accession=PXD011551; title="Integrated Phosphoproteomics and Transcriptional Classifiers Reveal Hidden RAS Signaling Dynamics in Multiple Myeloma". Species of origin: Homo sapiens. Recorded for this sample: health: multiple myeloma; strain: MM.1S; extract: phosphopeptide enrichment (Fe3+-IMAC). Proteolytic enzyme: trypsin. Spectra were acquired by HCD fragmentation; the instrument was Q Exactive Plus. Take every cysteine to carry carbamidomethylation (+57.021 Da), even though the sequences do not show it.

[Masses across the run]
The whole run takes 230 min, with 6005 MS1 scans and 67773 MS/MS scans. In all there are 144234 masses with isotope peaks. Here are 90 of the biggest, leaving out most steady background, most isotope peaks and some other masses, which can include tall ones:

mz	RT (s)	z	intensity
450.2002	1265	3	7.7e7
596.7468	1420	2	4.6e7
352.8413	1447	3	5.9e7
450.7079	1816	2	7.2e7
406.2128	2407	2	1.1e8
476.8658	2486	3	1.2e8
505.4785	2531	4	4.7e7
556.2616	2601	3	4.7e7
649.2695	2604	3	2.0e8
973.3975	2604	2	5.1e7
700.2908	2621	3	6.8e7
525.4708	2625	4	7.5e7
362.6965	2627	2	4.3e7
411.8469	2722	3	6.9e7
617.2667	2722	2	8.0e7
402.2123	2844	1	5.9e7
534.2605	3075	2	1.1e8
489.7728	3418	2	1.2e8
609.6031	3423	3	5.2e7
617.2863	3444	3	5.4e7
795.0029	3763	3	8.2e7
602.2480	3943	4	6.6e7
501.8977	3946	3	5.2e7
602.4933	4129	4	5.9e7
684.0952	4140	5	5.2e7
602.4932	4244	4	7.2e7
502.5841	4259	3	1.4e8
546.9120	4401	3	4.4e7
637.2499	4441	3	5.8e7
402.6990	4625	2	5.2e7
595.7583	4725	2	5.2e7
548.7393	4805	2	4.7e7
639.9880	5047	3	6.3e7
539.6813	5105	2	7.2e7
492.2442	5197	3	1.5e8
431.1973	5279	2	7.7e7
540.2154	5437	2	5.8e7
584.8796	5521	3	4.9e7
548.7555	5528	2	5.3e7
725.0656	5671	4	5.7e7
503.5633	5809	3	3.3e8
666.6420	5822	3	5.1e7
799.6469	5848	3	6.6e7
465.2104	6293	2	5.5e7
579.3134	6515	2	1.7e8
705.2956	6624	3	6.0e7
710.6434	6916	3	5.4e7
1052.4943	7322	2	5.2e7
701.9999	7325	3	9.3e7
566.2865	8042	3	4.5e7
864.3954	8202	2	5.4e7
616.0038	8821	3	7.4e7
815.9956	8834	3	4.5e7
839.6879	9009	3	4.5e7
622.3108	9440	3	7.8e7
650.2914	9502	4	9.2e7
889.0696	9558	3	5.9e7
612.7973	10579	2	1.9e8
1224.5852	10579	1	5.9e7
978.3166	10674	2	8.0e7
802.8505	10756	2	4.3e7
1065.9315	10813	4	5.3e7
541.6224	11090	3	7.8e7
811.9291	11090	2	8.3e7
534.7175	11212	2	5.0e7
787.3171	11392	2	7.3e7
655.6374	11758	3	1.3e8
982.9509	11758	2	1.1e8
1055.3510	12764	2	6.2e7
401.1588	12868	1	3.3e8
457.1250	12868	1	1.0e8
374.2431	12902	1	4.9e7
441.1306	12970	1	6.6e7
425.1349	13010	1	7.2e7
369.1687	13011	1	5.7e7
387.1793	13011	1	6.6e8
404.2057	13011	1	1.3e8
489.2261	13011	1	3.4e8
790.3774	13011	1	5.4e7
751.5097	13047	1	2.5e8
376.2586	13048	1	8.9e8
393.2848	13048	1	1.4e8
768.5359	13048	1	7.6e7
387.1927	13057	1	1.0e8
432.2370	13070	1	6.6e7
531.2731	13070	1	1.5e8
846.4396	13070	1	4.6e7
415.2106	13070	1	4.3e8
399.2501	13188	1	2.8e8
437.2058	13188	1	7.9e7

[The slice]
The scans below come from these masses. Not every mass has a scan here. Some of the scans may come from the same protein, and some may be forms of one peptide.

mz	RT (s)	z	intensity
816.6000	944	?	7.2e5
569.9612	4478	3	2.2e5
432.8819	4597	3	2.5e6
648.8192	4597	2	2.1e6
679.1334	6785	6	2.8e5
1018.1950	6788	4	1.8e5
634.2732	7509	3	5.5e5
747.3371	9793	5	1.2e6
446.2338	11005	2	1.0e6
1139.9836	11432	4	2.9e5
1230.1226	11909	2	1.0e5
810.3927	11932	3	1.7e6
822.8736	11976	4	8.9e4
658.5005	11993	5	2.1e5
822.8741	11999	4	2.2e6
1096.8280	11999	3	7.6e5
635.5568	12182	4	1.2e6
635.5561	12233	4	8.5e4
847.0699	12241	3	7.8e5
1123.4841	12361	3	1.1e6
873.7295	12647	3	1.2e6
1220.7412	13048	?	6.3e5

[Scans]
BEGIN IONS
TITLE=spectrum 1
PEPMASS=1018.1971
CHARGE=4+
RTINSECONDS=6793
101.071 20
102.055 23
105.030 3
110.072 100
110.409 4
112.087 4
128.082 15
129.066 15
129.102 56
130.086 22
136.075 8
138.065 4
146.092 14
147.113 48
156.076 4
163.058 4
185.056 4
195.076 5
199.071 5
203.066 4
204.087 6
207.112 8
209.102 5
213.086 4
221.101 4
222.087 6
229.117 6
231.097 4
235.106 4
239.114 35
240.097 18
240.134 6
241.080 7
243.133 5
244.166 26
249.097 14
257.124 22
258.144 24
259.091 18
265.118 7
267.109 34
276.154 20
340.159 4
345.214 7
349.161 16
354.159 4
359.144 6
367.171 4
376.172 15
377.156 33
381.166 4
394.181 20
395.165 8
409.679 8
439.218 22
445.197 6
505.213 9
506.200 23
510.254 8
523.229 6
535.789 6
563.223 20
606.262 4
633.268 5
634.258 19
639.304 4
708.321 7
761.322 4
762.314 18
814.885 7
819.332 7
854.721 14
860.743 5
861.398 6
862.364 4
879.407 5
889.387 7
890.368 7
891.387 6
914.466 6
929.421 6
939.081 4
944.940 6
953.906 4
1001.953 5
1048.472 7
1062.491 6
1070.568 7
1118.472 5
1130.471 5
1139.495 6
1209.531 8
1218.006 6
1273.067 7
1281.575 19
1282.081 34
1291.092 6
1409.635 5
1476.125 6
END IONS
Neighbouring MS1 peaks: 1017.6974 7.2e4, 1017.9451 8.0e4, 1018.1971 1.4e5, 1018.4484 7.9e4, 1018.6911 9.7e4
Proposed peptide: QQHEGAQGALDSGEPPQCRS[Phospho]PEGEQEDRPGLHAYEK as its M+2 isotope [75%]; QQHEGAQGALDS[Phospho]GEPPQCRSPEGEQEDRPGLHAYEK as its M+2 isotope [10%]
Same sequence; the site is what is uncertain.
Source protein: Lymphocyte-specific protein 1 (LSP1, P33241)
Fragment ions, assuming the first:
mz,ion
101.071,a1+
102.055,E immonium
110.072,H immonium
112.087,R-NH3 immonium
129.066,int GA
129.102,y1-H2O+
130.086,y1-NH3+
136.075,Y immonium
147.113,y1+
185.056,int DS-H2O
203.066,int DS
207.112,int AY-CO
209.102,int HA
229.117,int LD
235.106,int AY
239.114,b2-H2O+
240.097,b2-NH3+
249.097,int HE-H2O
257.124,b2+
258.144,y2-H2O+
267.109,int HE
276.154,y2+
376.172,b3-H2O+
377.156,b3-NH3+
381.166,b7-H2O++
394.181,b3+
395.165,int QHE
409.679,b8-H2O++
439.218,y3+
445.197,b9-H2O++
505.213,b4-H2O+
506.200,b4-NH3+
510.254,y4+
523.229,b4+
535.789,y9++
563.223,b5-NH3+
633.268,b6-H2O+
634.258,b6-NH3+
639.304,int PPQCR
762.314,b7-NH3+
814.885,y14++
819.332,b8-NH3+
879.407,y15++
889.387,b9-H2O+
890.368,b9-NH3+
914.466,y8+
1070.568,y9+

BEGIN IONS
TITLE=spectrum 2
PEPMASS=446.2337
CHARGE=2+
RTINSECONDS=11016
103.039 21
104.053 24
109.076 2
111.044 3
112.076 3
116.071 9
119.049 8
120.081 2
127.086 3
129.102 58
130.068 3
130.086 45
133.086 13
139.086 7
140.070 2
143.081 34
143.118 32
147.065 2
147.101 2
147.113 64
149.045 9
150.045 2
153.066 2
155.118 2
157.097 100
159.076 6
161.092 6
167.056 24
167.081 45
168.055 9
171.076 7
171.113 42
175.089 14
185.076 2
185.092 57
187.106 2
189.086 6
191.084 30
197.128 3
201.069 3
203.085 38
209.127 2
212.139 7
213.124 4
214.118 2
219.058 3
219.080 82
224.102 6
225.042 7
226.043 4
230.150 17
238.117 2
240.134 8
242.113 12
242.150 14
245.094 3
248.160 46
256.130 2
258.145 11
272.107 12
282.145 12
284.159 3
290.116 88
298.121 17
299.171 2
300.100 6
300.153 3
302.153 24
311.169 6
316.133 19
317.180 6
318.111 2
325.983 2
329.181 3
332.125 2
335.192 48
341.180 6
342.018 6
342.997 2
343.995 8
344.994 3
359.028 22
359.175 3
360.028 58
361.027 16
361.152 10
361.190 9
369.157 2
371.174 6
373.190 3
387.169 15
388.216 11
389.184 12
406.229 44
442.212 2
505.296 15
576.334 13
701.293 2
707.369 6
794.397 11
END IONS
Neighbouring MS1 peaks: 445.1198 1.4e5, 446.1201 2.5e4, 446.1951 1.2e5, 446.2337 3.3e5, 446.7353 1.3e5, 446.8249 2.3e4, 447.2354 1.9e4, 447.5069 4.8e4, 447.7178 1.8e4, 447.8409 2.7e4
Proposed peptide: PSMAVASTK [99%]
Source protein: Lymphocyte-specific protein 1 (LSP1, P33241)
Fragment ions:
mz,ion
104.053,M immonium
129.102,y1-H2O+
130.086,y1-NH3+
147.113,y1+
157.097,a2+
167.081,b2-H2O+
185.092,b2+
230.150,y2-H2O+
240.134,int VAS-H2O
242.150,int AVA
248.160,y2+
258.145,int VAS
272.107,int SMA-H2O
290.116,int SMA
298.121,b3-H2O+
302.153,int MAV
316.133,b3+
317.180,y3-H2O+
329.181,int AVAS
335.192,y3+
359.175,a4+
369.157,b4-H2O+
373.190,int MAVA
387.169,b4+
388.216,y4-H2O+
389.184,int SMAV
406.229,y4+
505.296,y5+
576.334,y6+
707.369,y7+

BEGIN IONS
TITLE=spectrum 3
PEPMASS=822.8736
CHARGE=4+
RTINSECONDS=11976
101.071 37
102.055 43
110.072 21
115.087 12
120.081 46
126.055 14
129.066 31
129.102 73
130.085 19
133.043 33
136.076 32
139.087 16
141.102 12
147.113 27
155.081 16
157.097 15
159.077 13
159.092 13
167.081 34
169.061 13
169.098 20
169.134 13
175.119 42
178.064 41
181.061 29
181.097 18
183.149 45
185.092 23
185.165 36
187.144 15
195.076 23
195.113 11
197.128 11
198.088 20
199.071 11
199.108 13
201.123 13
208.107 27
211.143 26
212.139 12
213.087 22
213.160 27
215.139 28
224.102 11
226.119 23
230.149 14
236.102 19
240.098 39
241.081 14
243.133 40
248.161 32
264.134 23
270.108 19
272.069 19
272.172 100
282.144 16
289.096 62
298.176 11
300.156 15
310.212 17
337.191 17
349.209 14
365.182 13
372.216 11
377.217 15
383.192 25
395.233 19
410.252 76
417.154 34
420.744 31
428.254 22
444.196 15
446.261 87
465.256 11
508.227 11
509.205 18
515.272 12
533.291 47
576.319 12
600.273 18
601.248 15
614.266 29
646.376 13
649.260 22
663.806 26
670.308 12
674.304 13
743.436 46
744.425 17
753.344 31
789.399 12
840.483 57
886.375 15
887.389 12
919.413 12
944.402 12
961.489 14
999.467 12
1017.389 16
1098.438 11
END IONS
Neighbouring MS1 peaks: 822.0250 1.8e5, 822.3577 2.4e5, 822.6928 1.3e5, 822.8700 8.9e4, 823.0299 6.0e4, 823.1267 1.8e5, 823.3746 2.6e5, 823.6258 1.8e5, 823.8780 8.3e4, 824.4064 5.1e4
Proposed peptide: CQQPRT[Phospho]PS[Phospho]PLVLEGTIEQSS[Phospho]PPLSPTTK [55%]; CQQPRT[Phospho]PS[Phospho]PLVLEGTIEQS[Phospho]SPPLSPTTK [25%]; CQQPRT[Phospho]PS[Phospho]PLVLEGT[Phospho]IEQSSPPLSPTTK [15%]
Same sequence; the site is what is uncertain.
Source protein: Lymphocyte-specific protein 1 (LSP1, P33241)
Fragment ions, assuming the first:
mz,ion
101.071,Q immonium
102.055,E immonium
129.102,y1-H2O+
130.085,y1-NH3+
133.043,a1+
147.113,y1+
230.149,y2-H2O+
248.161,y2+
272.069,b2-NH3+
282.144,int LEG-H2O
289.096,b2+
298.176,int PLS
300.156,int LEG
310.212,int PLV
349.209,y3+
372.216,y7++
417.154,b3+
420.744,y8++
428.254,y4-H2O+
446.261,y4+
509.205,b8-H3PO4++
533.291,y5+
614.266,b10-H3PO4++
646.376,y6+
663.806,b11-H3PO4++
670.308,b5+
743.436,y7+
753.344,b6-H3PO4+
840.483,y8+
1017.389,b8-H3PO4+

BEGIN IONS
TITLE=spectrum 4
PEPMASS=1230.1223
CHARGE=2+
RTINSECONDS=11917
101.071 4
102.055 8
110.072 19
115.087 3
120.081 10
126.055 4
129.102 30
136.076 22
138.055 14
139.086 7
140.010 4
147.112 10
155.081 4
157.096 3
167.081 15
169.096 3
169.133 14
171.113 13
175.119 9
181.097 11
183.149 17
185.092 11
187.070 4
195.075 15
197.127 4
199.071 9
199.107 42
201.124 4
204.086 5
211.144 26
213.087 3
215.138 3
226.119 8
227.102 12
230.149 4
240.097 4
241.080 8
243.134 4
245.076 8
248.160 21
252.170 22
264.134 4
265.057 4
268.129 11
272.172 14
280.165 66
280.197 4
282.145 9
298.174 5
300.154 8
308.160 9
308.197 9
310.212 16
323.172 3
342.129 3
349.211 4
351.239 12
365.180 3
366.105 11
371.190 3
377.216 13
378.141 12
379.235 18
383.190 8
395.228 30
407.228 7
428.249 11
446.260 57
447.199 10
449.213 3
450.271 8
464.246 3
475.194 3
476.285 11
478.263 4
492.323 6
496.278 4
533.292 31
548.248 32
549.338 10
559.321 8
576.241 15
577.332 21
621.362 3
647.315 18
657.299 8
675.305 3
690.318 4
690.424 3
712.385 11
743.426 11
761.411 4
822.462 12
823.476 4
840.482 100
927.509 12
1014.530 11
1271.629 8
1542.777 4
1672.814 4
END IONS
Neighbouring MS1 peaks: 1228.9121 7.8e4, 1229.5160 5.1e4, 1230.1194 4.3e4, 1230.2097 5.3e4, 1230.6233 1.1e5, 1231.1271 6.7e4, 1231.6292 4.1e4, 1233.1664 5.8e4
Proposed peptide: TPS[Phospho]PLVLEGTIEQSSPPLSPTTK [90%]; T[Phospho]PSPLVLEGTIEQSSPPLSPTTK [10%]
Same sequence; the site is what is uncertain.
Source protein: Lymphocyte-specific protein 1 (LSP1, P33241)
Fragment ions, assuming the first:
mz,ion
101.071,Q immonium
102.055,E immonium
129.102,y1-H2O+
147.112,y1+
171.113,a2+
181.097,b2-H2O+
199.107,b2+
230.149,y2-H2O+
248.160,y2+
264.134,int SPP-H2O
268.129,b3-H3PO4+
280.165,int PLS-H2O
282.145,int SPP
298.174,int PLS
300.154,int LEG
308.197,int PPL
310.212,int PLV
349.211,y3+
365.180,b4-H3PO4+
366.105,b3+
371.190,int IEQ
378.141,int S[Phospho]PL
395.228,int SPPL
428.249,y4-H2O+
446.260,y4+
475.194,int PS[Phospho]PL
478.263,b5-H3PO4+
496.278,int PLSPT
533.292,y5+
548.248,a5+
576.241,b5+
577.332,b6-H3PO4+
647.315,a6+
657.299,b6-H2O+
675.305,b6+
690.424,b7-H3PO4+
743.426,y7+
822.462,y8-H2O+
840.482,y8+
927.509,y9+
1014.530,y10+
1271.629,y12+
1542.777,y15+

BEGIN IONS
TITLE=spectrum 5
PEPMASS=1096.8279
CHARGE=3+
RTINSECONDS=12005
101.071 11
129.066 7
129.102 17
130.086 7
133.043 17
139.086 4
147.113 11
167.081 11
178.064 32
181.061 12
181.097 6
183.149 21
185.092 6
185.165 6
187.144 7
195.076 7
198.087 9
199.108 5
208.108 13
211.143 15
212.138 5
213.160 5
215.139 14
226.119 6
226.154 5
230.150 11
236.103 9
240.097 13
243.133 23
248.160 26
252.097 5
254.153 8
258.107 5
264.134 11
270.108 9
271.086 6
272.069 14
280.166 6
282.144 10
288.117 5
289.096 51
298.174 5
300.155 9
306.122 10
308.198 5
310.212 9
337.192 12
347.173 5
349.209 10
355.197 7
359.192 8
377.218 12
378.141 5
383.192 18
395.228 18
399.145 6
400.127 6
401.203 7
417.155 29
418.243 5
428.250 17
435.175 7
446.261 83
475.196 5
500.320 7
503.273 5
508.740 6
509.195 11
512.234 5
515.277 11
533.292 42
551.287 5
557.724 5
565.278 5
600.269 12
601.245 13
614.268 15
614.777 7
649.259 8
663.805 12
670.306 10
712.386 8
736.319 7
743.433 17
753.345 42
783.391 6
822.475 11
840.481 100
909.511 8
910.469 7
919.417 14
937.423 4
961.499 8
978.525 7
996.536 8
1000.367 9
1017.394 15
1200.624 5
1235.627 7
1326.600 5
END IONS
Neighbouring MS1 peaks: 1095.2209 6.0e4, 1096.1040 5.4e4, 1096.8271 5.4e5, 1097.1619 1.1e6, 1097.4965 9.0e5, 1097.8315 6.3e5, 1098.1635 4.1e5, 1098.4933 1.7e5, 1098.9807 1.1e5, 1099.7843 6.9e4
Against scan 4, this peptide measures about 829.23 Da heavier. Recurring here: that scan's y1+, y2+, y3+, y4+, y5+, y7+ and y8+.
Proposed peptide: CQQPRT[Phospho]PS[Phospho]PLVLEGTIEQSS[Phospho]PPLSPTTK [80%]; CQQPRT[Phospho]PS[Phospho]PLVLEGTIEQS[Phospho]SPPLSPTTK [15%]
Same sequence; the site is what is uncertain.
Source protein: Lymphocyte-specific protein 1 (LSP1, P33241)
Fragment ions, assuming the first:
mz,ion
101.071,Q immonium
129.102,y1-H2O+
130.086,y1-NH3+
133.043,a1+
147.113,y1+
167.081,int SP-H2O
181.097,int PT-H2O
183.149,int PL-CO
185.092,int SP
185.165,int LV-CO
187.144,int TI-CO
199.108,int PT
211.143,int PL
213.160,int LV
215.139,int TI
226.119,int QP
230.150,y2-H2O+
240.097,int EQ-H2O
243.133,int LE
248.160,y2+
258.107,int EQ
270.108,int EGT-H2O
271.086,b2-H2O+
272.069,b2-NH3+
280.166,int PLS-H2O
282.144,int LEG-H2O
288.117,int EGT
289.096,b2+
298.174,int PLS
300.155,int LEG
308.198,int PPL
310.212,int PLV
349.209,y3+
378.141,int S[Phospho]PL
395.228,int PPLS
399.145,b3-H2O+
400.127,b3-NH3+
401.203,int LEGT
417.155,b3+
428.250,y4-H2O+
435.175,int PRT[Phospho]
446.261,y4+
475.196,int PS[Phospho]PL
515.277,y5-H2O+
533.292,y5+
557.724,b9-H3PO4++
614.268,b10-H3PO4++
663.805,b11-H3PO4++
670.306,b5+
743.433,y7+
753.345,b6-H3PO4+
822.475,y8-H2O+
840.481,y8+
909.511,y9-H3PO4+
996.536,y10-H3PO4+
1017.394,b8-H3PO4+
1326.600,b11-H3PO4+

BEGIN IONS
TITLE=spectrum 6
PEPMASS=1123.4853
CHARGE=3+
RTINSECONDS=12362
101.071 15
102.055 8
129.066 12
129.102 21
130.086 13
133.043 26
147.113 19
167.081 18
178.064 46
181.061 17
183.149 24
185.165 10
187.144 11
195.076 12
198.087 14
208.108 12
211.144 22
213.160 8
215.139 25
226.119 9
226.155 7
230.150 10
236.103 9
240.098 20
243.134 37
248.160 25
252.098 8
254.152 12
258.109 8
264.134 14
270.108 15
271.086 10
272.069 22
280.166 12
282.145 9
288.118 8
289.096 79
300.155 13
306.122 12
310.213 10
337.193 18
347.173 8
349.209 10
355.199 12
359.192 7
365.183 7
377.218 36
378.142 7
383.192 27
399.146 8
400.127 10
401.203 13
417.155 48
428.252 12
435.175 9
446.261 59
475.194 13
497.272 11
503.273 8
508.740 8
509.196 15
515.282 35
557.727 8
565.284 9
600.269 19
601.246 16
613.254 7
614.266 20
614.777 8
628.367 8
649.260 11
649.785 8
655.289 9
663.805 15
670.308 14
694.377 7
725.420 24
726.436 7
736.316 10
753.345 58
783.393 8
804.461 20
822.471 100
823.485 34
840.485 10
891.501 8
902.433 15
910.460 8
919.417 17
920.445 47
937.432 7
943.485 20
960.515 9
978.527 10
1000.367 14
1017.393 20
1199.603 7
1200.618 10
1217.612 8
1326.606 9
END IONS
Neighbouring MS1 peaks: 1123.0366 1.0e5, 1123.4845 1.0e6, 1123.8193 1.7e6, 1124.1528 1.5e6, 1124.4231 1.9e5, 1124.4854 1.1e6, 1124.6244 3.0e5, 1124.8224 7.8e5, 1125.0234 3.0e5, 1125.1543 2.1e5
Against scan 4, this peptide measures about 909.20 Da heavier. The peaks in common include scan 4's y1+, y2+, y3+ and y4+.
Proposed peptide: CQQPRT[Phospho]PS[Phospho]PLVLEGTIEQSS[Phospho]PPLS[Phospho]PTTK [65%]; CQQPRT[Phospho]PS[Phospho]PLVLEGTIEQS[Phospho]SPPLS[Phospho]PTTK [25%]; CQQPRT[Phospho]PS[Phospho]PLVLEGT[Phospho]IEQSSPPLS[Phospho]PTTK [5%]
Same sequence; the site is what is uncertain.
Source protein: Lymphocyte-specific protein 1 (LSP1, P33241)
Fragment ions, assuming the first:
mz,ion
101.071,Q immonium
102.055,E immonium
129.102,y1-H2O+
130.086,y1-NH3+
133.043,a1+
147.113,y1+
183.149,int PL-CO
185.165,int LV-CO
187.144,int TI-CO
211.144,int PL
213.160,int LV
215.139,int TI
226.119,int QP
230.150,y2-H2O+
240.098,int EQ-H2O
243.134,int LE
248.160,y2+
258.109,int EQ
270.108,int EGT-H2O
271.086,b2-H2O+
272.069,b2-NH3+
282.145,int LEG-H2O
288.118,int EGT
289.096,b2+
300.155,int LEG
310.213,int PLV
349.209,y3+
378.142,int S[Phospho]PL
399.146,b3-H2O+
400.127,b3-NH3+
401.203,int LEGT
417.155,b3+
428.252,y4-H2O+
435.175,int PRT[Phospho]
446.261,y4+
475.194,int PS[Phospho]PL
515.282,y5-H3PO4+
557.727,b9-H3PO4++
613.254,y5+
614.266,b10-H3PO4++
628.367,y6-H3PO4+
663.805,b11-H3PO4++
670.308,b5+
725.420,y7-H3PO4+
753.345,b6-H3PO4+
822.471,y8-H3PO4+
902.433,y8-H2O+
920.445,y8+
1017.393,b8-H3PO4+
1326.606,b11-H3PO4+

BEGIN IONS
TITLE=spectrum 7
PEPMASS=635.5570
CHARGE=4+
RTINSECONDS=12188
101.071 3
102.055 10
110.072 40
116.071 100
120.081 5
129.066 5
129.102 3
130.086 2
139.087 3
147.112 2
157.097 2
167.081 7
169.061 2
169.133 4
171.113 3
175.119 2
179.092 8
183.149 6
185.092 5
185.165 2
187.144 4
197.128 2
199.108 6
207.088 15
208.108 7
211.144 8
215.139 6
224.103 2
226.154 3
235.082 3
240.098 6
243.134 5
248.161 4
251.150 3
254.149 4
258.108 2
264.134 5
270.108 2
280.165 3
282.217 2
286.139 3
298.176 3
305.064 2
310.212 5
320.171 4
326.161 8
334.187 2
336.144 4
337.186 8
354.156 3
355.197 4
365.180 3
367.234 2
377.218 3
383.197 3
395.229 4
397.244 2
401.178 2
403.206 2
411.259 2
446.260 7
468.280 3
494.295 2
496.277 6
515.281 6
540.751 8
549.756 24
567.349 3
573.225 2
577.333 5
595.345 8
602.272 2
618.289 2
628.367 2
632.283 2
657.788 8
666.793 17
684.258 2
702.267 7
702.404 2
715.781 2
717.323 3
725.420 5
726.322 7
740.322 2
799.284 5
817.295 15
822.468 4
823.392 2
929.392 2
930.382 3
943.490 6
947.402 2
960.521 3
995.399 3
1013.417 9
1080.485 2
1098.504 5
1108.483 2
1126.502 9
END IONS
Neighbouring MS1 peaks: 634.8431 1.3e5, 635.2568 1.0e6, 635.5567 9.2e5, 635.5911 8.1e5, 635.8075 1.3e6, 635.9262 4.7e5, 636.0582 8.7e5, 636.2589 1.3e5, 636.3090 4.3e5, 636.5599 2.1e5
Relative to scan 4, the neutral mass is about 79.97 Da heavier. Recurring here: scan 4's b2+, y1+, y2+ and y4+. Shifted by that mass: that scan's y7+ to 823.392.
Proposed peptide: TPSPLVLEGTIEQSS[Phospho]PPLS[Phospho]PTTK [60%]; TPSPLVLEGTIEQS[Phospho]SPPLS[Phospho]PTTK [25%]; TPSPLVLEGT[Phospho]IEQSSPPLS[Phospho]PTTK [10%]
Same sequence; the site is what is uncertain.
Source protein: Lymphocyte-specific protein 1 (LSP1, P33241)
Fragment ions, assuming the first:
mz,ion
101.071,Q immonium
102.055,E immonium
116.071,y2-NH3++
129.102,y1-H2O+
130.086,y1-NH3+
147.112,y1+
171.113,a2+
199.108,b2+
248.161,y2+
280.165,int SPL-H2O
286.139,b3+
298.176,int SPL
310.212,int PLV
355.197,a4+
365.180,b4-H2O+
383.197,b4+
395.229,int PSPL
397.244,int SPLV
446.260,y4+
468.280,a5+
494.295,int PSPLV
496.277,b5+
515.281,y5-H3PO4+
567.349,a6+
577.333,b6-H2O+
595.345,b6+
628.367,y6-H3PO4+
725.420,y7-H3PO4+
822.468,y8-H3PO4+
823.392,y7+

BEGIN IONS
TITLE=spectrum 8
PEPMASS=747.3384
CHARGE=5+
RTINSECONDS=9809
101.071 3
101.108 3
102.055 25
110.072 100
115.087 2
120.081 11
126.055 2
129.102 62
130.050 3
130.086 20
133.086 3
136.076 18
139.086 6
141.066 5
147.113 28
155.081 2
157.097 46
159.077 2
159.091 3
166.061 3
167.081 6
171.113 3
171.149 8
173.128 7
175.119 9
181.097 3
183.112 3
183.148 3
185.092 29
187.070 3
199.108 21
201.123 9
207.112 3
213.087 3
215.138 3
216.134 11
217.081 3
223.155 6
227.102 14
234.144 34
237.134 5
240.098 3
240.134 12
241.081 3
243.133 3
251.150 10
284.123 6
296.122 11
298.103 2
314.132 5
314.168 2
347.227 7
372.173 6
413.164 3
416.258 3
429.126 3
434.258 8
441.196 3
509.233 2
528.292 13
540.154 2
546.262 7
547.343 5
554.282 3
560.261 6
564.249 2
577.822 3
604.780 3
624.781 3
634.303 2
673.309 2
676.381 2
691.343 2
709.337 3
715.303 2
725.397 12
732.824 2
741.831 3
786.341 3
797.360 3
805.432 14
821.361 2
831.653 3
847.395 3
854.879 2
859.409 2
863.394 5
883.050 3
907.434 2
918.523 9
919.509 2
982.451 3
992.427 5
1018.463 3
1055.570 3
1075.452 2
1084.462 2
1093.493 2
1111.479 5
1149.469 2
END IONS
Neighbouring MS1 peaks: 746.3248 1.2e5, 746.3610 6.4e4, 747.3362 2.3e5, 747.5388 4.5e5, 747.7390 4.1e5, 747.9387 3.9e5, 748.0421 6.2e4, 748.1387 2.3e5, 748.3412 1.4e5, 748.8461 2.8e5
Proposed peptide: SPEGEQEDRPGLHAYEKEDS[Phospho]DEVHLEELSLSK [75%]; S[Phospho]PEGEQEDRPGLHAYEKEDSDEVHLEELSLSK [5%]; SPEGEQEDRPGLHAY[Phospho]EKEDSDEVHLEELSLSK [5%]
Same sequence; the site is what is uncertain.
Source protein: Lymphocyte-specific protein 1 (LSP1, P33241)
Fragment ions, assuming the first:
mz,ion
101.071,Q immonium
101.108,K immonium
102.055,E immonium
110.072,H immonium
129.102,y1-H2O+
130.086,y1-NH3+
136.076,Y immonium
147.113,y1+
155.081,int PG
157.097,a2+
159.077,int EG-CO
167.081,b2-H2O+
171.113,int GL
173.128,int LS-CO
183.112,int LS-H2O
185.092,b2+
187.070,int EG
199.108,int PE-CO
201.123,int LS
215.138,int LE-CO
216.134,y2-H2O+
223.155,int LH-CO
227.102,int PE
234.144,y2+
237.134,int VH
243.133,int LE
251.150,int LH
284.123,int PEG
296.122,b3-H2O+
314.132,b3+
347.227,y3+
372.173,int LEE
413.164,int PEGE
434.258,y4+
509.233,int HLEE
528.292,y9++
547.343,y5+
577.822,y10++
676.381,y6+
691.343,y12-NH3++
805.432,y7+
918.523,y8+
1018.463,b18-NH3++
1055.570,y9+
1084.462,b19++

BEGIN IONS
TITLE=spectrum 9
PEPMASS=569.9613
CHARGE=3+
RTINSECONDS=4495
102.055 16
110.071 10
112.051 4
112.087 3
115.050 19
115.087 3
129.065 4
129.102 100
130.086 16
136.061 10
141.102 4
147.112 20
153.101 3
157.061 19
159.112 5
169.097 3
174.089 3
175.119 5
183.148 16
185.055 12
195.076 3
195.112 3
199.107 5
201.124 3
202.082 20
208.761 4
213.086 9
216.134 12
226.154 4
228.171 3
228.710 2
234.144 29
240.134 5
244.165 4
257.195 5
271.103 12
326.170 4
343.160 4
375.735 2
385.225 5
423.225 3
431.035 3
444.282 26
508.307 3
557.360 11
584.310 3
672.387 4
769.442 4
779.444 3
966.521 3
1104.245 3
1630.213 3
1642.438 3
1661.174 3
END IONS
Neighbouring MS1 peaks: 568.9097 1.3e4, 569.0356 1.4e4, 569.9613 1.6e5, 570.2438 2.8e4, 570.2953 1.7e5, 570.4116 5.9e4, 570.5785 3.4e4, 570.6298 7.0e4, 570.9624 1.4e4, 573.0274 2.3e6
Proposed peptide: SNSVKKS[Phospho]QPDLPISK [75%]; SNS[Phospho]VKKSQPDLPISK [20%]
Same sequence; the site is what is uncertain.
Source protein: Lymphocyte-specific protein 1 (LSP1, P33241)
Fragment ions, assuming the first:
mz,ion
129.102,y1-H2O+
130.086,y1-NH3+
147.112,y1+
174.089,a2+
185.055,b2-NH3+
202.082,b2+
216.134,y2-H2O+
234.144,y2+
271.103,b3-H2O+
326.170,int PDL
385.225,y7++
423.225,int PDLP
444.282,y4+
557.360,y5+
672.387,y6+
769.442,y7+
966.521,y9-H3PO4+

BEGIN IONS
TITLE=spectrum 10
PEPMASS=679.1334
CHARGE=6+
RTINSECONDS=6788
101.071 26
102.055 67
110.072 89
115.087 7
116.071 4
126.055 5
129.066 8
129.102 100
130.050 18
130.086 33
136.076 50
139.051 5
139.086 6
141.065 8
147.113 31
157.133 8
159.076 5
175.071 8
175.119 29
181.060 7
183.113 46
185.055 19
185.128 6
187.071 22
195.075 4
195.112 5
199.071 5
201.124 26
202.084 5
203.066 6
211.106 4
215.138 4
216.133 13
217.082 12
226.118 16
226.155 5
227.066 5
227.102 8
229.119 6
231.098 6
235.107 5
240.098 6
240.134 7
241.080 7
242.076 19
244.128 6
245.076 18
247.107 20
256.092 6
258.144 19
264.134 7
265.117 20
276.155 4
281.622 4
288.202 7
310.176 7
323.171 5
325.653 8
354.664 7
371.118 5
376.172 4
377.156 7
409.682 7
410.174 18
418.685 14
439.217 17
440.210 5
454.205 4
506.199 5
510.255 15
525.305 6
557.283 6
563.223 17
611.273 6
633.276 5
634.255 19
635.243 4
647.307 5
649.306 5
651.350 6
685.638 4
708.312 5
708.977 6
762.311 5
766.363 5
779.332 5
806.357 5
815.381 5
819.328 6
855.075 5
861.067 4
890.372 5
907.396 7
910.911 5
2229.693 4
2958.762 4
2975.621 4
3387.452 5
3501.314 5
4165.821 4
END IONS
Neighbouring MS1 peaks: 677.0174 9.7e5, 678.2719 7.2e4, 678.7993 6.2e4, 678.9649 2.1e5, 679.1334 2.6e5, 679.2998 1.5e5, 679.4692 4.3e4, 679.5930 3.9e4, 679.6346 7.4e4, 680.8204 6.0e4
Proposed peptide: QQHEGAQGALDSGEPPQCRS[Phospho]PEGEQEDRPGLHAYEK as its M+2 isotope [30%]; QQHEGAQGALDS[Phospho]GEPPQCRSPEGEQEDRPGLHAYEK as its M+2 isotope [25%]; something unlisted [45%]
Same sequence; the site is what is uncertain.
Source protein: Lymphocyte-specific protein 1 (LSP1, P33241), if the peptide is right
Fragment ions, assuming the first:
mz,ion
101.071,a1+
102.055,E immonium
110.072,H immonium
129.102,y1-H2O+
130.086,y1-NH3+
136.076,Y immonium
147.113,y1+
211.106,y3-H2O++
240.098,b2-NH3+
258.144,y2-H2O+
276.155,y2+
281.622,b5-H2O++
323.171,int PPQ
376.172,b3-H2O+
377.156,b3-NH3+
409.682,b8-H2O++
410.174,b8-NH3++
418.685,b8++
439.217,y3+
454.205,b9++
506.199,b4-NH3+
510.255,y4+
563.223,b5-NH3+
633.276,b6-H2O+
634.255,b6-NH3+
647.307,y5+
649.306,y11-NH3++
762.311,b7-NH3+
779.332,b7+
819.328,b8-NH3+
890.372,b9-NH3+
907.396,b9+

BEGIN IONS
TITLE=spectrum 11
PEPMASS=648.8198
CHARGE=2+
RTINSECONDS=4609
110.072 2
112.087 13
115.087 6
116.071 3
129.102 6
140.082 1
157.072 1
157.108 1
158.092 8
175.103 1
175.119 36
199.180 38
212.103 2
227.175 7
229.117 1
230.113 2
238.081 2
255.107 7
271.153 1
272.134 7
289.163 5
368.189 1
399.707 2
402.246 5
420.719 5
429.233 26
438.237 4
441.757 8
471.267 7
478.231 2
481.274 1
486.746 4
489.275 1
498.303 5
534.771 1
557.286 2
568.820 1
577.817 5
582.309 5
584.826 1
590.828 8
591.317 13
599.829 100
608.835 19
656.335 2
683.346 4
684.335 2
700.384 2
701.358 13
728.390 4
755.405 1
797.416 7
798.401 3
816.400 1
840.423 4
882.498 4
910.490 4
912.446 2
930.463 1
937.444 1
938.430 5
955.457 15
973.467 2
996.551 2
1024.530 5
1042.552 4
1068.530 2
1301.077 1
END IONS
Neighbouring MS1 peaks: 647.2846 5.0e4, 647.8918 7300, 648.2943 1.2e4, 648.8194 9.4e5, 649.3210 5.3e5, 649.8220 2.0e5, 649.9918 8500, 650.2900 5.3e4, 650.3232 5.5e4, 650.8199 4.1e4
Proposed peptide: LIDRTES[Phospho]LNR [95%]
Source protein: Lymphocyte-specific protein 1 (LSP1, P33241)
Fragment ions:
mz,ion
112.087,R-NH3 immonium
157.108,y1-H2O+
158.092,y1-NH3+
175.119,y1+
199.180,a2+
227.175,b2+
229.117,int ID
271.153,y2-H2O+
272.134,y2-NH3+
289.163,y2+
402.246,y3+
429.233,y7-H3PO4++
471.267,y4-H3PO4+
481.274,b4-NH3+
486.746,y8-H3PO4++
498.303,b4+
599.829,prec-H3PO4++
701.358,y6-H3PO4+
728.390,b6+
797.416,b7-H3PO4+

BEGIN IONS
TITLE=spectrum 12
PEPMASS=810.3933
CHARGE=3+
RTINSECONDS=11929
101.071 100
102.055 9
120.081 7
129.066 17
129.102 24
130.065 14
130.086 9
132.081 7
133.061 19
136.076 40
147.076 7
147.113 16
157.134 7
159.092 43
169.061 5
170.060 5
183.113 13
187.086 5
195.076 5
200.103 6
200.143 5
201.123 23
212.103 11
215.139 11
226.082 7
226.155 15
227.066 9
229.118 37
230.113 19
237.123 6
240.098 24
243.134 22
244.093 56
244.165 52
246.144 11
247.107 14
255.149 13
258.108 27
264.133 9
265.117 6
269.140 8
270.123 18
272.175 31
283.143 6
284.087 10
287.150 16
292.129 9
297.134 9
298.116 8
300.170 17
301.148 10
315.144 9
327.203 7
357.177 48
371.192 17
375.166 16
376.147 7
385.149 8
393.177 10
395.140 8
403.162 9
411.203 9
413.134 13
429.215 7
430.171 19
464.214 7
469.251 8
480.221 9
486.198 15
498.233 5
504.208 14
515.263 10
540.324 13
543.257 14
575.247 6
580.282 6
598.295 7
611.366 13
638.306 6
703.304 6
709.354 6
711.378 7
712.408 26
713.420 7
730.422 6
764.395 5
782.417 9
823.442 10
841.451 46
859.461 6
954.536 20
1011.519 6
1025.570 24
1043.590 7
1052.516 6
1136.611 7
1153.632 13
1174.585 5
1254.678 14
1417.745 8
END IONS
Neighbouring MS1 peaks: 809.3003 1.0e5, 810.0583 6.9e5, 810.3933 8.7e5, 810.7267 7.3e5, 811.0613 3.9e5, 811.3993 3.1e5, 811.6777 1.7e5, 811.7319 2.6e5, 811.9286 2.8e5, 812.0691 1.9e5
Proposed peptide: IDQWLEQYTQAIETAGRT[Phospho]PK as its M+1 isotope [95%]
Source protein: Lymphocyte-specific protein 1 (LSP1, P33241)
Fragment ions:
mz,ion
101.071,Q immonium
102.055,E immonium
129.102,y1-H2O+
130.086,y1-NH3+
136.076,Y immonium
147.113,y1+
159.092,W immonium
201.123,a2+
212.103,int TAG-H2O
226.155,y2-H2O+
229.118,b2+
230.113,int TAG
244.165,y2+
327.203,y3-H3PO4+
357.177,b3+
371.192,int LEQ
375.166,int QYT-H2O
393.177,int QYT
411.203,int WLE-H2O
429.215,int WLE
430.171,int DQW
464.214,int YTQA
515.263,a4+
540.324,y5-H3PO4+
543.257,b4+
611.366,y6-H3PO4+
638.306,y5+
712.408,y7-H3PO4+
841.451,y8-H3PO4+
954.536,y9-H3PO4+
1025.570,y10-H3PO4+
1052.516,y9+
1153.632,y11-H3PO4+
1254.678,y12-H3PO4+
1417.745,y13-H3PO4+

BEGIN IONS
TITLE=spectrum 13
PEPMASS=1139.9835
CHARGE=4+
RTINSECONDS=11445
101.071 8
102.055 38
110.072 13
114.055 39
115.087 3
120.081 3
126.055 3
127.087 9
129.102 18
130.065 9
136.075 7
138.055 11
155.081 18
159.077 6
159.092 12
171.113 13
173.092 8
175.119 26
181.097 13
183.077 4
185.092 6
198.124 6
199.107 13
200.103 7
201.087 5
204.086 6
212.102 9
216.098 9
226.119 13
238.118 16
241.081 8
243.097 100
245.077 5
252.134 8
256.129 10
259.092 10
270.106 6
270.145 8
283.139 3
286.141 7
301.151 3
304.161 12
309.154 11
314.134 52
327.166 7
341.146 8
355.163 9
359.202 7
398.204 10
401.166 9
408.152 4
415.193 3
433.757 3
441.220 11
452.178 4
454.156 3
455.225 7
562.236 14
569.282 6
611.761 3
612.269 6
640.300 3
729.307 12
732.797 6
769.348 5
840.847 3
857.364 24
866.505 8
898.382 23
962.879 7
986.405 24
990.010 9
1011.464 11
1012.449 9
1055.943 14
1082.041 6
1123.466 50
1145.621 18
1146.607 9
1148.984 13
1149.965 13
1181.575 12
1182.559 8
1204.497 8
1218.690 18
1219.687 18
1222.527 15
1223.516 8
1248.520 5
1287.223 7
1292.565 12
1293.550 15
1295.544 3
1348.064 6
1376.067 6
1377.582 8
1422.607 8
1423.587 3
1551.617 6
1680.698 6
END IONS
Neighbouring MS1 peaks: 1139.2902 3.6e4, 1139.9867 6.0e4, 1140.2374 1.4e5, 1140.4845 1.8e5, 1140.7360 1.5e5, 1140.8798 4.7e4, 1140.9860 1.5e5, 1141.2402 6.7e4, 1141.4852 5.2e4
Proposed peptide: [Acetyl]-AEASS[Phospho]DPGAEEREELLGPTAQWSVEDEEEAVHEQCQHER [75%]; [Acetyl]-AEASSDPGAEEREELLGPT[Phospho]AQWSVEDEEEAVHEQCQHER [20%]
Same sequence; the site is what is uncertain.
Source protein: Lymphocyte-specific protein 1 (LSP1, P33241)
Fragment ions, assuming the first:
mz,ion
101.071,Q immonium
102.055,E immonium
110.072,H immonium
114.055,b1+
127.087,int PG-CO
155.081,int PG
159.077,int AS
159.092,W immonium
171.113,int LG
173.092,int TA
175.119,y1+
181.097,int PT-H2O
183.077,int EA-H2O
199.107,int PT
200.103,int AQ
201.087,int EA
226.119,int PGA
238.118,int GPT-H2O
241.081,int EE-H2O
243.097,b2+
245.077,int ED
252.134,int PTA-H2O
256.129,int GPT
259.092,int EE
270.106,int DPG
270.145,int PTA
283.139,int TAQ-H2O
286.141,a3+
301.151,int TAQ
304.161,y2+
314.134,b3+
327.166,int GPTA
341.146,int DPGA
355.163,int PGAE
398.204,int PTAQ
401.166,b4+
415.193,int EER
441.220,y3+
562.236,y8++
569.282,y4+
611.761,y9++
640.300,int PGAEER
729.307,y5+
840.847,y13++
857.364,y6+
962.879,y15++
986.405,y7+
1055.943,y17++
1123.466,y8+
1148.984,y18++
1204.497,y19-NH3++
1222.527,y9+
1248.520,y20++
1293.550,y10+
1376.067,y23++
1422.607,y11+
1680.698,y13+

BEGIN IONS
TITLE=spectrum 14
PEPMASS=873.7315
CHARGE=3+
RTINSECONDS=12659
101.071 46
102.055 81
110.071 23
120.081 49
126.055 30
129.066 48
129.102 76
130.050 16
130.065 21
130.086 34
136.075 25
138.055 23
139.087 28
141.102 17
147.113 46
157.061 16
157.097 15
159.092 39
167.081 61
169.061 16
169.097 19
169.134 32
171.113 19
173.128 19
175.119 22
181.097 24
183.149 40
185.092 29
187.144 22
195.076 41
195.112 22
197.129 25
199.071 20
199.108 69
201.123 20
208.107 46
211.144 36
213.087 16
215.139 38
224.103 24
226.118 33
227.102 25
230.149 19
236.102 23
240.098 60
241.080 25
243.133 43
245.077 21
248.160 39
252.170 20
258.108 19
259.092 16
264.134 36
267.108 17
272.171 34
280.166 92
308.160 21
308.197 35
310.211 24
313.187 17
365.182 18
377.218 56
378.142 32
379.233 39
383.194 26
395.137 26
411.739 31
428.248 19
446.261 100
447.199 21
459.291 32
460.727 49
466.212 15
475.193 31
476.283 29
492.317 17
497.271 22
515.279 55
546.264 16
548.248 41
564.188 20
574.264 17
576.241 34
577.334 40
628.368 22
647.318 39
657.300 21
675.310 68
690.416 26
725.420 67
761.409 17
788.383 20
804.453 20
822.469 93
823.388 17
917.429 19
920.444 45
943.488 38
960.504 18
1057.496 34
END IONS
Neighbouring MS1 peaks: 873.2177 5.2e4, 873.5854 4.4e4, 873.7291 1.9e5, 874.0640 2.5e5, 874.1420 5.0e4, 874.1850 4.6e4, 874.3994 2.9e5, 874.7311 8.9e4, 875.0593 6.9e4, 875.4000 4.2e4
Relative to scan 4, this peptide measures about 159.94 Da heavier. Recurring here: scan 4's b2+, b5+, b6+, y1+, y2+ and y4+.
Proposed peptide: TPS[Phospho]PLVLEGTIEQSS[Phospho]PPLS[Phospho]PTTK [50%]; TPS[Phospho]PLVLEGTIEQS[Phospho]SPPLS[Phospho]PTTK [25%]; T[Phospho]PSPLVLEGTIEQSS[Phospho]PPLS[Phospho]PTTK [5%]; TPS[Phospho]PLVLEGT[Phospho]IEQSSPPLS[Phospho]PTTK [5%]
Same sequence; the site is what is uncertain.
Source protein: Lymphocyte-specific protein 1 (LSP1, P33241)
Fragment ions, assuming the first:
mz,ion
101.071,Q immonium
102.055,E immonium
129.102,y1-H2O+
130.086,y1-NH3+
147.113,y1+
171.113,a2+
181.097,b2-H2O+
199.108,b2+
230.149,y2-H2O+
248.160,y2+
308.197,int PPL
310.211,int PLV
365.182,b4-H3PO4+
378.142,int S[Phospho]PL
411.739,y8-H3PO4++
428.248,y4-H2O+
446.261,y4+
460.727,y8++
475.193,int PS[Phospho]PL
515.279,y5-H3PO4+
548.248,a5+
574.264,int PS[Phospho]PLV
576.241,b5+
577.334,b6-H3PO4+
628.368,y6-H3PO4+
647.318,a6+
657.300,b6-H2O+
675.310,b6+
690.416,b7-H3PO4+
725.420,y7-H3PO4+
822.469,y8-H3PO4+
823.388,y7+
917.429,b8+
920.444,y8+
1057.496,b10-H2O+

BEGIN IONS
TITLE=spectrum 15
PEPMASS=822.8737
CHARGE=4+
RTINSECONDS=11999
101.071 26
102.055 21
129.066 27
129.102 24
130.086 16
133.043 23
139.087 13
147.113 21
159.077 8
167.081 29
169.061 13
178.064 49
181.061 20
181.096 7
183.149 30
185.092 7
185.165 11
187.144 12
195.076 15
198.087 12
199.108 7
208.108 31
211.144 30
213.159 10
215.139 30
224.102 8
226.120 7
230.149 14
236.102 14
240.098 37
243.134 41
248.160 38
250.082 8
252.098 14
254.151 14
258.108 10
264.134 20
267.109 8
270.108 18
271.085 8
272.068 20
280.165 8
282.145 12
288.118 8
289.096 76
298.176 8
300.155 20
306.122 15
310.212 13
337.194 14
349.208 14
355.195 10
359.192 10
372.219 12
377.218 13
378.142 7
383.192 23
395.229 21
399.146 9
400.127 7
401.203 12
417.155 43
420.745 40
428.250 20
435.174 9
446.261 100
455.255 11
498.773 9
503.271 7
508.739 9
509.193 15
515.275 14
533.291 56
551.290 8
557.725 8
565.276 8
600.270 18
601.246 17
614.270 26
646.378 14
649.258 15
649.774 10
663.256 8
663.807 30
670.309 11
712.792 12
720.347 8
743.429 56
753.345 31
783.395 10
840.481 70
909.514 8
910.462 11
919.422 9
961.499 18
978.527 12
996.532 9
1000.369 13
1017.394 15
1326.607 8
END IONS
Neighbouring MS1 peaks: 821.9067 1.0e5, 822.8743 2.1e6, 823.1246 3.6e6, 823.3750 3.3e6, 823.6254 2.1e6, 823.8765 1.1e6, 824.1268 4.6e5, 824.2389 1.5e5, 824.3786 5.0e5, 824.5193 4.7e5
Against scan 4, this peptide measures about 829.24 Da heavier. The peaks in common include that scan's y1+, y2+, y3+, y4+, y5+, y7+ and y8+.
Proposed peptide: CQQPRT[Phospho]PS[Phospho]PLVLEGTIEQSS[Phospho]PPLSPTTK [95%]
Source protein: Lymphocyte-specific protein 1 (LSP1, P33241)
Fragment ions:
mz,ion
101.071,Q immonium
102.055,E immonium
129.102,y1-H2O+
130.086,y1-NH3+
133.043,a1+
147.113,y1+
159.077,int GT
167.081,int SP-H2O
181.096,int PT-H2O
183.149,int PL-CO
185.092,int SP
185.165,int LV-CO
187.144,int TI-CO
199.108,int PT
211.144,int PL
213.159,int LV
215.139,int TI
226.120,int QP
230.149,y2-H2O+
240.098,int EQ-H2O
243.134,int LE
248.160,y2+
258.108,int EQ
270.108,int EGT-H2O
271.085,b2-H2O+
272.068,b2-NH3+
280.165,int PLS-H2O
282.145,int LEG-H2O
288.118,int EGT
289.096,b2+
298.176,int PLS
300.155,int LEG
310.212,int PLV
349.208,y3+
372.219,y7++
378.142,int S[Phospho]PL
395.229,int PPLS
399.146,b3-H2O+
400.127,b3-NH3+
401.203,int LEGT
417.155,b3+
420.745,y8++
428.250,y4-H2O+
435.174,int PRT[Phospho]
446.261,y4+
455.255,y9-H3PO4++
498.773,y10-H3PO4++
533.291,y5+
557.725,b9-H3PO4++
614.270,b10-H3PO4++
646.378,y6+
663.256,b10++
663.807,b11-H3PO4++
670.309,b5+
712.792,b11++
720.347,b12-H3PO4++
743.429,y7+
753.345,b6-H3PO4+
840.481,y8+
996.532,y10-H3PO4+
1017.394,b8-H3PO4+
1326.607,b11-H3PO4+

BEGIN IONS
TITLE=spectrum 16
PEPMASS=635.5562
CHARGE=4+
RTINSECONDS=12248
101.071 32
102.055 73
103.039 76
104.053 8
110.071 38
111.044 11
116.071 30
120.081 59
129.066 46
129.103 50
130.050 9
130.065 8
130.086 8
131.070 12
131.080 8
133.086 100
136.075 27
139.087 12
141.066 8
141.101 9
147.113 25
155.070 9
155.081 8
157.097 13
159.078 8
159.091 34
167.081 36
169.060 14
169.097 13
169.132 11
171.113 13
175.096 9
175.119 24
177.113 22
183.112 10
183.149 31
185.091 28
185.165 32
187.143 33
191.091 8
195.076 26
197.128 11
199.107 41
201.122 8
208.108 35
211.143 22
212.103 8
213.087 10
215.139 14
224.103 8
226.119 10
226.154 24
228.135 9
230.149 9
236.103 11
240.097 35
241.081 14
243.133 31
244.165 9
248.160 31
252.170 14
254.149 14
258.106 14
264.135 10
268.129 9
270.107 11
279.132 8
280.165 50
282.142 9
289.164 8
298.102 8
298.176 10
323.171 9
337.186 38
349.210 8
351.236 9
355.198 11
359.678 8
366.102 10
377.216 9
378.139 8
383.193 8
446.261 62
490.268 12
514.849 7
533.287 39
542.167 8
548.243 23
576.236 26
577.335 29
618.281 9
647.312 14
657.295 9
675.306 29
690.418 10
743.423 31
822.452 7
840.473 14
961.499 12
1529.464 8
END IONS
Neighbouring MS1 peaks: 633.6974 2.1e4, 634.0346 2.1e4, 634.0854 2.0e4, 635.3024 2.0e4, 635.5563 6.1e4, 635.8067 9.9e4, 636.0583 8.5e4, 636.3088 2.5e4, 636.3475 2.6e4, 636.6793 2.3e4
Proposed peptide: TPS[Phospho]PLVLEGTIEQSS[Phospho]PPLSPTTK [45%]; TPS[Phospho]PLVLEGTIEQS[Phospho]SPPLSPTTK [40%]; TPS[Phospho]PLVLEGT[Phospho]IEQSSPPLSPTTK [10%]
Same sequence; the site is what is uncertain.
Source protein: Lymphocyte-specific protein 1 (LSP1, P33241)
Fragment ions, assuming the first:
mz,ion
101.071,Q immonium
102.055,E immonium
116.071,y2-NH3++
129.103,y1-H2O+
130.086,y1-NH3+
147.113,y1+
171.113,a2+
199.107,b2+
230.149,y2-H2O+
248.160,y2+
268.129,b3-H3PO4+
280.165,int PLS-H2O
298.176,int PLS
349.210,y3+
366.102,b3+
378.139,int S[Phospho]PL
446.261,y4+
533.287,y5+
548.243,a5+
576.236,b5+
577.335,b6-H3PO4+
647.312,a6+
657.295,b6-H2O+
675.306,b6+
690.418,b7-H3PO4+
743.423,y7+
822.452,y8-H2O+
840.473,y8+

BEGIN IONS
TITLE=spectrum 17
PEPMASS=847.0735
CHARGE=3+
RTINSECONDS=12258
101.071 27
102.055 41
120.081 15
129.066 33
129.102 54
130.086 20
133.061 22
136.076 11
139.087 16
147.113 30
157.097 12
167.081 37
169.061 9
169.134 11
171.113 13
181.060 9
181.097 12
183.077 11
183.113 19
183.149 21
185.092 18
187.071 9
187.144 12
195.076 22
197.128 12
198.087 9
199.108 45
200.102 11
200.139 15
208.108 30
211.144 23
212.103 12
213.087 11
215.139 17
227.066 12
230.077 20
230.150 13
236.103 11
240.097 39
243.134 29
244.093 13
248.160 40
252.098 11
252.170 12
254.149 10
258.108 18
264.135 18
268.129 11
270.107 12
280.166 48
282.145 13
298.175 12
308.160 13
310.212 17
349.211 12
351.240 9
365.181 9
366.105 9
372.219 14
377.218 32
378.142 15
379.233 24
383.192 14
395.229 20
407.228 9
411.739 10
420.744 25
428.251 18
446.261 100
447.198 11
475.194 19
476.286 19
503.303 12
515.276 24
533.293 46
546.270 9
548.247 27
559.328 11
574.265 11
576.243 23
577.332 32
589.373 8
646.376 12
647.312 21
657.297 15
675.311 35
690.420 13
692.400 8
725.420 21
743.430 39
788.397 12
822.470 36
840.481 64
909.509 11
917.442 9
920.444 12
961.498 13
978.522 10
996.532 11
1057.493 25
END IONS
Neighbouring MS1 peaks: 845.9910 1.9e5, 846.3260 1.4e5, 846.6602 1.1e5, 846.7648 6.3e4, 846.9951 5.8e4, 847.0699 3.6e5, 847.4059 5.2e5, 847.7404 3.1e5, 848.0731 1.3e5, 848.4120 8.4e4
Compared with scan 4, this peptide measures about 79.97 Da heavier. The peaks in common include scan 4's b6+, y1+, y2+, y3+, y4+, y5+, y7+ and y8+.
Proposed peptide: TPS[Phospho]PLVLEGTIEQSS[Phospho]PPLSPTTK [60%]; TPS[Phospho]PLVLEGTIEQS[Phospho]SPPLSPTTK [25%]; T[Phospho]PSPLVLEGTIEQSS[Phospho]PPLSPTTK [5%]
Same sequence; the site is what is uncertain.
Source protein: Lymphocyte-specific protein 1 (LSP1, P33241)
Fragment ions, assuming the first:
mz,ion
101.071,Q immonium
102.055,E immonium
129.102,y1-H2O+
130.086,y1-NH3+
147.113,y1+
157.097,int SP-CO
167.081,int SP-H2O
169.061,int EG-H2O
171.113,a2+
181.097,b2-H2O+
183.149,int PL-CO
185.092,int SP
187.071,int EG
187.144,int TI-CO
197.128,int TI-H2O
199.108,b2+
211.144,int PL
215.139,int TI
230.150,y2-H2O+
240.097,int EQ-H2O
243.134,int LE
248.160,y2+
258.108,int EQ
268.129,b3-H3PO4+
280.166,int PLS-H2O
298.175,int PLS
310.212,int PLV
349.211,y3+
365.181,b4-H3PO4+
366.105,b3+
372.219,y7++
378.142,int S[Phospho]PL
395.229,int PPLS
411.739,y8-H2O++
420.744,y8++
428.251,y4-H2O+
446.261,y4+
475.194,int PS[Phospho]PL
533.293,y5+
548.247,a5+
574.265,int PS[Phospho]PLV
576.243,b5+
577.332,b6-H3PO4+
646.376,y6+
647.312,a6+
657.297,b6-H2O+
675.311,b6+
690.420,b7-H3PO4+
725.420,y7-H2O+
743.430,y7+
788.397,b7+
822.470,y8-H2O+
840.481,y8+
909.509,y9-H3PO4+
917.442,b8+
996.532,y10-H3PO4+
1057.493,b10-H2O+

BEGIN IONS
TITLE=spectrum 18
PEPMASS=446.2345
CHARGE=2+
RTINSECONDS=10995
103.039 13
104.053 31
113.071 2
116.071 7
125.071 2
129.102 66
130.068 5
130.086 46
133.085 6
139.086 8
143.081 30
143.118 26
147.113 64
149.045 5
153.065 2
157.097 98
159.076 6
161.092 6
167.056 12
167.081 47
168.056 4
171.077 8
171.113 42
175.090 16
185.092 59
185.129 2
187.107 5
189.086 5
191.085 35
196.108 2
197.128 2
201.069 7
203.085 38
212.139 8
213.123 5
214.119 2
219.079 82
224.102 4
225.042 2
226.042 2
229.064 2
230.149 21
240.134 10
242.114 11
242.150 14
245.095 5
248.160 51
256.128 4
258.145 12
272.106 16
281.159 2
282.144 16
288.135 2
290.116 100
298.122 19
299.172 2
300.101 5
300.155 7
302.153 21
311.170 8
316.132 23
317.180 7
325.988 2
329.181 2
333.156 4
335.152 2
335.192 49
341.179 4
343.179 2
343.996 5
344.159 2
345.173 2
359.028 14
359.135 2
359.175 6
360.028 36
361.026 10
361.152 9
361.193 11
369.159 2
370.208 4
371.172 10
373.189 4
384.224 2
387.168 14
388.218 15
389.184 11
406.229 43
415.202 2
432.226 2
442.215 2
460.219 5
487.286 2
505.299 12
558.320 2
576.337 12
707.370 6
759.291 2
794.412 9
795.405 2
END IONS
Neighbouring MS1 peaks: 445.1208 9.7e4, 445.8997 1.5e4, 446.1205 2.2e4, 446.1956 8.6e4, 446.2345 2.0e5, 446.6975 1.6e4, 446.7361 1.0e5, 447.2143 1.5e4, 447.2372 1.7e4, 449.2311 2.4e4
Same precursor as scan 2 and at about the same time. Shared peaks include that scan's b4+, y1+, y2+, y3+, y4+, y5+, y6+ and y7+.
Proposed peptide: PSMAVASTK [99%]
Source protein: Lymphocyte-specific protein 1 (LSP1, P33241)
Fragment ions:
mz,ion
104.053,M immonium
129.102,y1-H2O+
130.086,y1-NH3+
143.118,int AV-CO
147.113,y1+
157.097,a2+
159.076,int AS
161.092,int ST-CO
167.081,b2-H2O+
171.077,int ST-H2O
171.113,int AV
175.090,int MA-CO
185.092,b2+
189.086,int ST
191.085,int SM-CO
201.069,int SM-H2O
203.085,int MA
219.079,int SM
230.149,y2-H2O+
240.134,int VAS-H2O
242.150,int AVA
248.160,y2+
258.145,int VAS
272.106,int SMA-H2O
288.135,a3+
290.116,int SMA
298.122,b3-H2O+
302.153,int MAV
316.132,b3+
317.180,y3-H2O+
329.181,int AVAS
335.192,y3+
359.175,a4+
369.159,b4-H2O+
373.189,int MAVA
387.168,b4+
388.218,y4-H2O+
389.184,int SMAV
406.229,y4+
487.286,y5-H2O+
505.299,y5+
558.320,y6-H2O+
576.337,y6+
707.370,y7+
794.412,y8+

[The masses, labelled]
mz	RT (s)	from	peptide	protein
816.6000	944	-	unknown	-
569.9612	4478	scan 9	SNSVKKS[Phospho]QPDLPISK (site uncertain)	LSP1
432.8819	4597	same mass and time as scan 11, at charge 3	LIDRTES[Phospho]LNR	LSP1
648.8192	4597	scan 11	LIDRTES[Phospho]LNR	LSP1
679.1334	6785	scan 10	QQHEGAQGALDSGEPPQCRS[Phospho]PEGEQEDRPGLHAYEK as its M+2 isotope (only a guess)	LSP1, if the peptide is right
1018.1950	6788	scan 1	QQHEGAQGALDSGEPPQCRS[Phospho]PEGEQEDRPGLHAYEK as its M+2 isotope (site uncertain)	LSP1
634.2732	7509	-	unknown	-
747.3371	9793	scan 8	SPEGEQEDRPGLHAYEKEDS[Phospho]DEVHLEELSLSK (site uncertain)	LSP1
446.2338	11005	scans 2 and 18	PSMAVASTK	LSP1
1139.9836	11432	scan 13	[Acetyl]-AEASS[Phospho]DPGAEEREELLGPTAQWSVEDEEEAVHEQCQHER (site uncertain)	LSP1
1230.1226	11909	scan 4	TPS[Phospho]PLVLEGTIEQSSPPLSPTTK (site uncertain)	LSP1
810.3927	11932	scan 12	IDQWLEQYTQAIETAGRT[Phospho]PK as its M+1 isotope	LSP1
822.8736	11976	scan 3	CQQPRT[Phospho]PS[Phospho]PLVLEGTIEQSS[Phospho]PPLSPTTK (site uncertain)	LSP1
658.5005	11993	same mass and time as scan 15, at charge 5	CQQPRT[Phospho]PS[Phospho]PLVLEGTIEQSS[Phospho]PPLSPTTK	LSP1
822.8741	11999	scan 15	CQQPRT[Phospho]PS[Phospho]PLVLEGTIEQSS[Phospho]PPLSPTTK	LSP1
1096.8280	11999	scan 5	CQQPRT[Phospho]PS[Phospho]PLVLEGTIEQSS[Phospho]PPLSPTTK (site uncertain)	LSP1
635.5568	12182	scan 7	TPSPLVLEGTIEQSS[Phospho]PPLS[Phospho]PTTK (site uncertain)	LSP1
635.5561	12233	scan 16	TPS[Phospho]PLVLEGTIEQSS[Phospho]PPLSPTTK (site uncertain)	LSP1
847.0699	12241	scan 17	TPS[Phospho]PLVLEGTIEQSS[Phospho]PPLSPTTK (site uncertain)	LSP1
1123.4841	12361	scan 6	CQQPRT[Phospho]PS[Phospho]PLVLEGTIEQSS[Phospho]PPLS[Phospho]PTTK (site uncertain)	LSP1
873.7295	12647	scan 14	TPS[Phospho]PLVLEGTIEQSS[Phospho]PPLS[Phospho]PTTK (site uncertain)	LSP1
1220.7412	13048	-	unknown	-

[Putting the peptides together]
- Scans 1, 2, 3, 4, 5, 6, 7, 8, 9, 11, 12, 13, 14, 15, 16, 17 and 18: 9 peptides of Lymphocyte-specific protein 1 (LSP1, P33241). These scans cover residues 2-40, 92-142, 170-207, 212-246 and 256-264 of its 339 residues. Scan 10 may belong here too.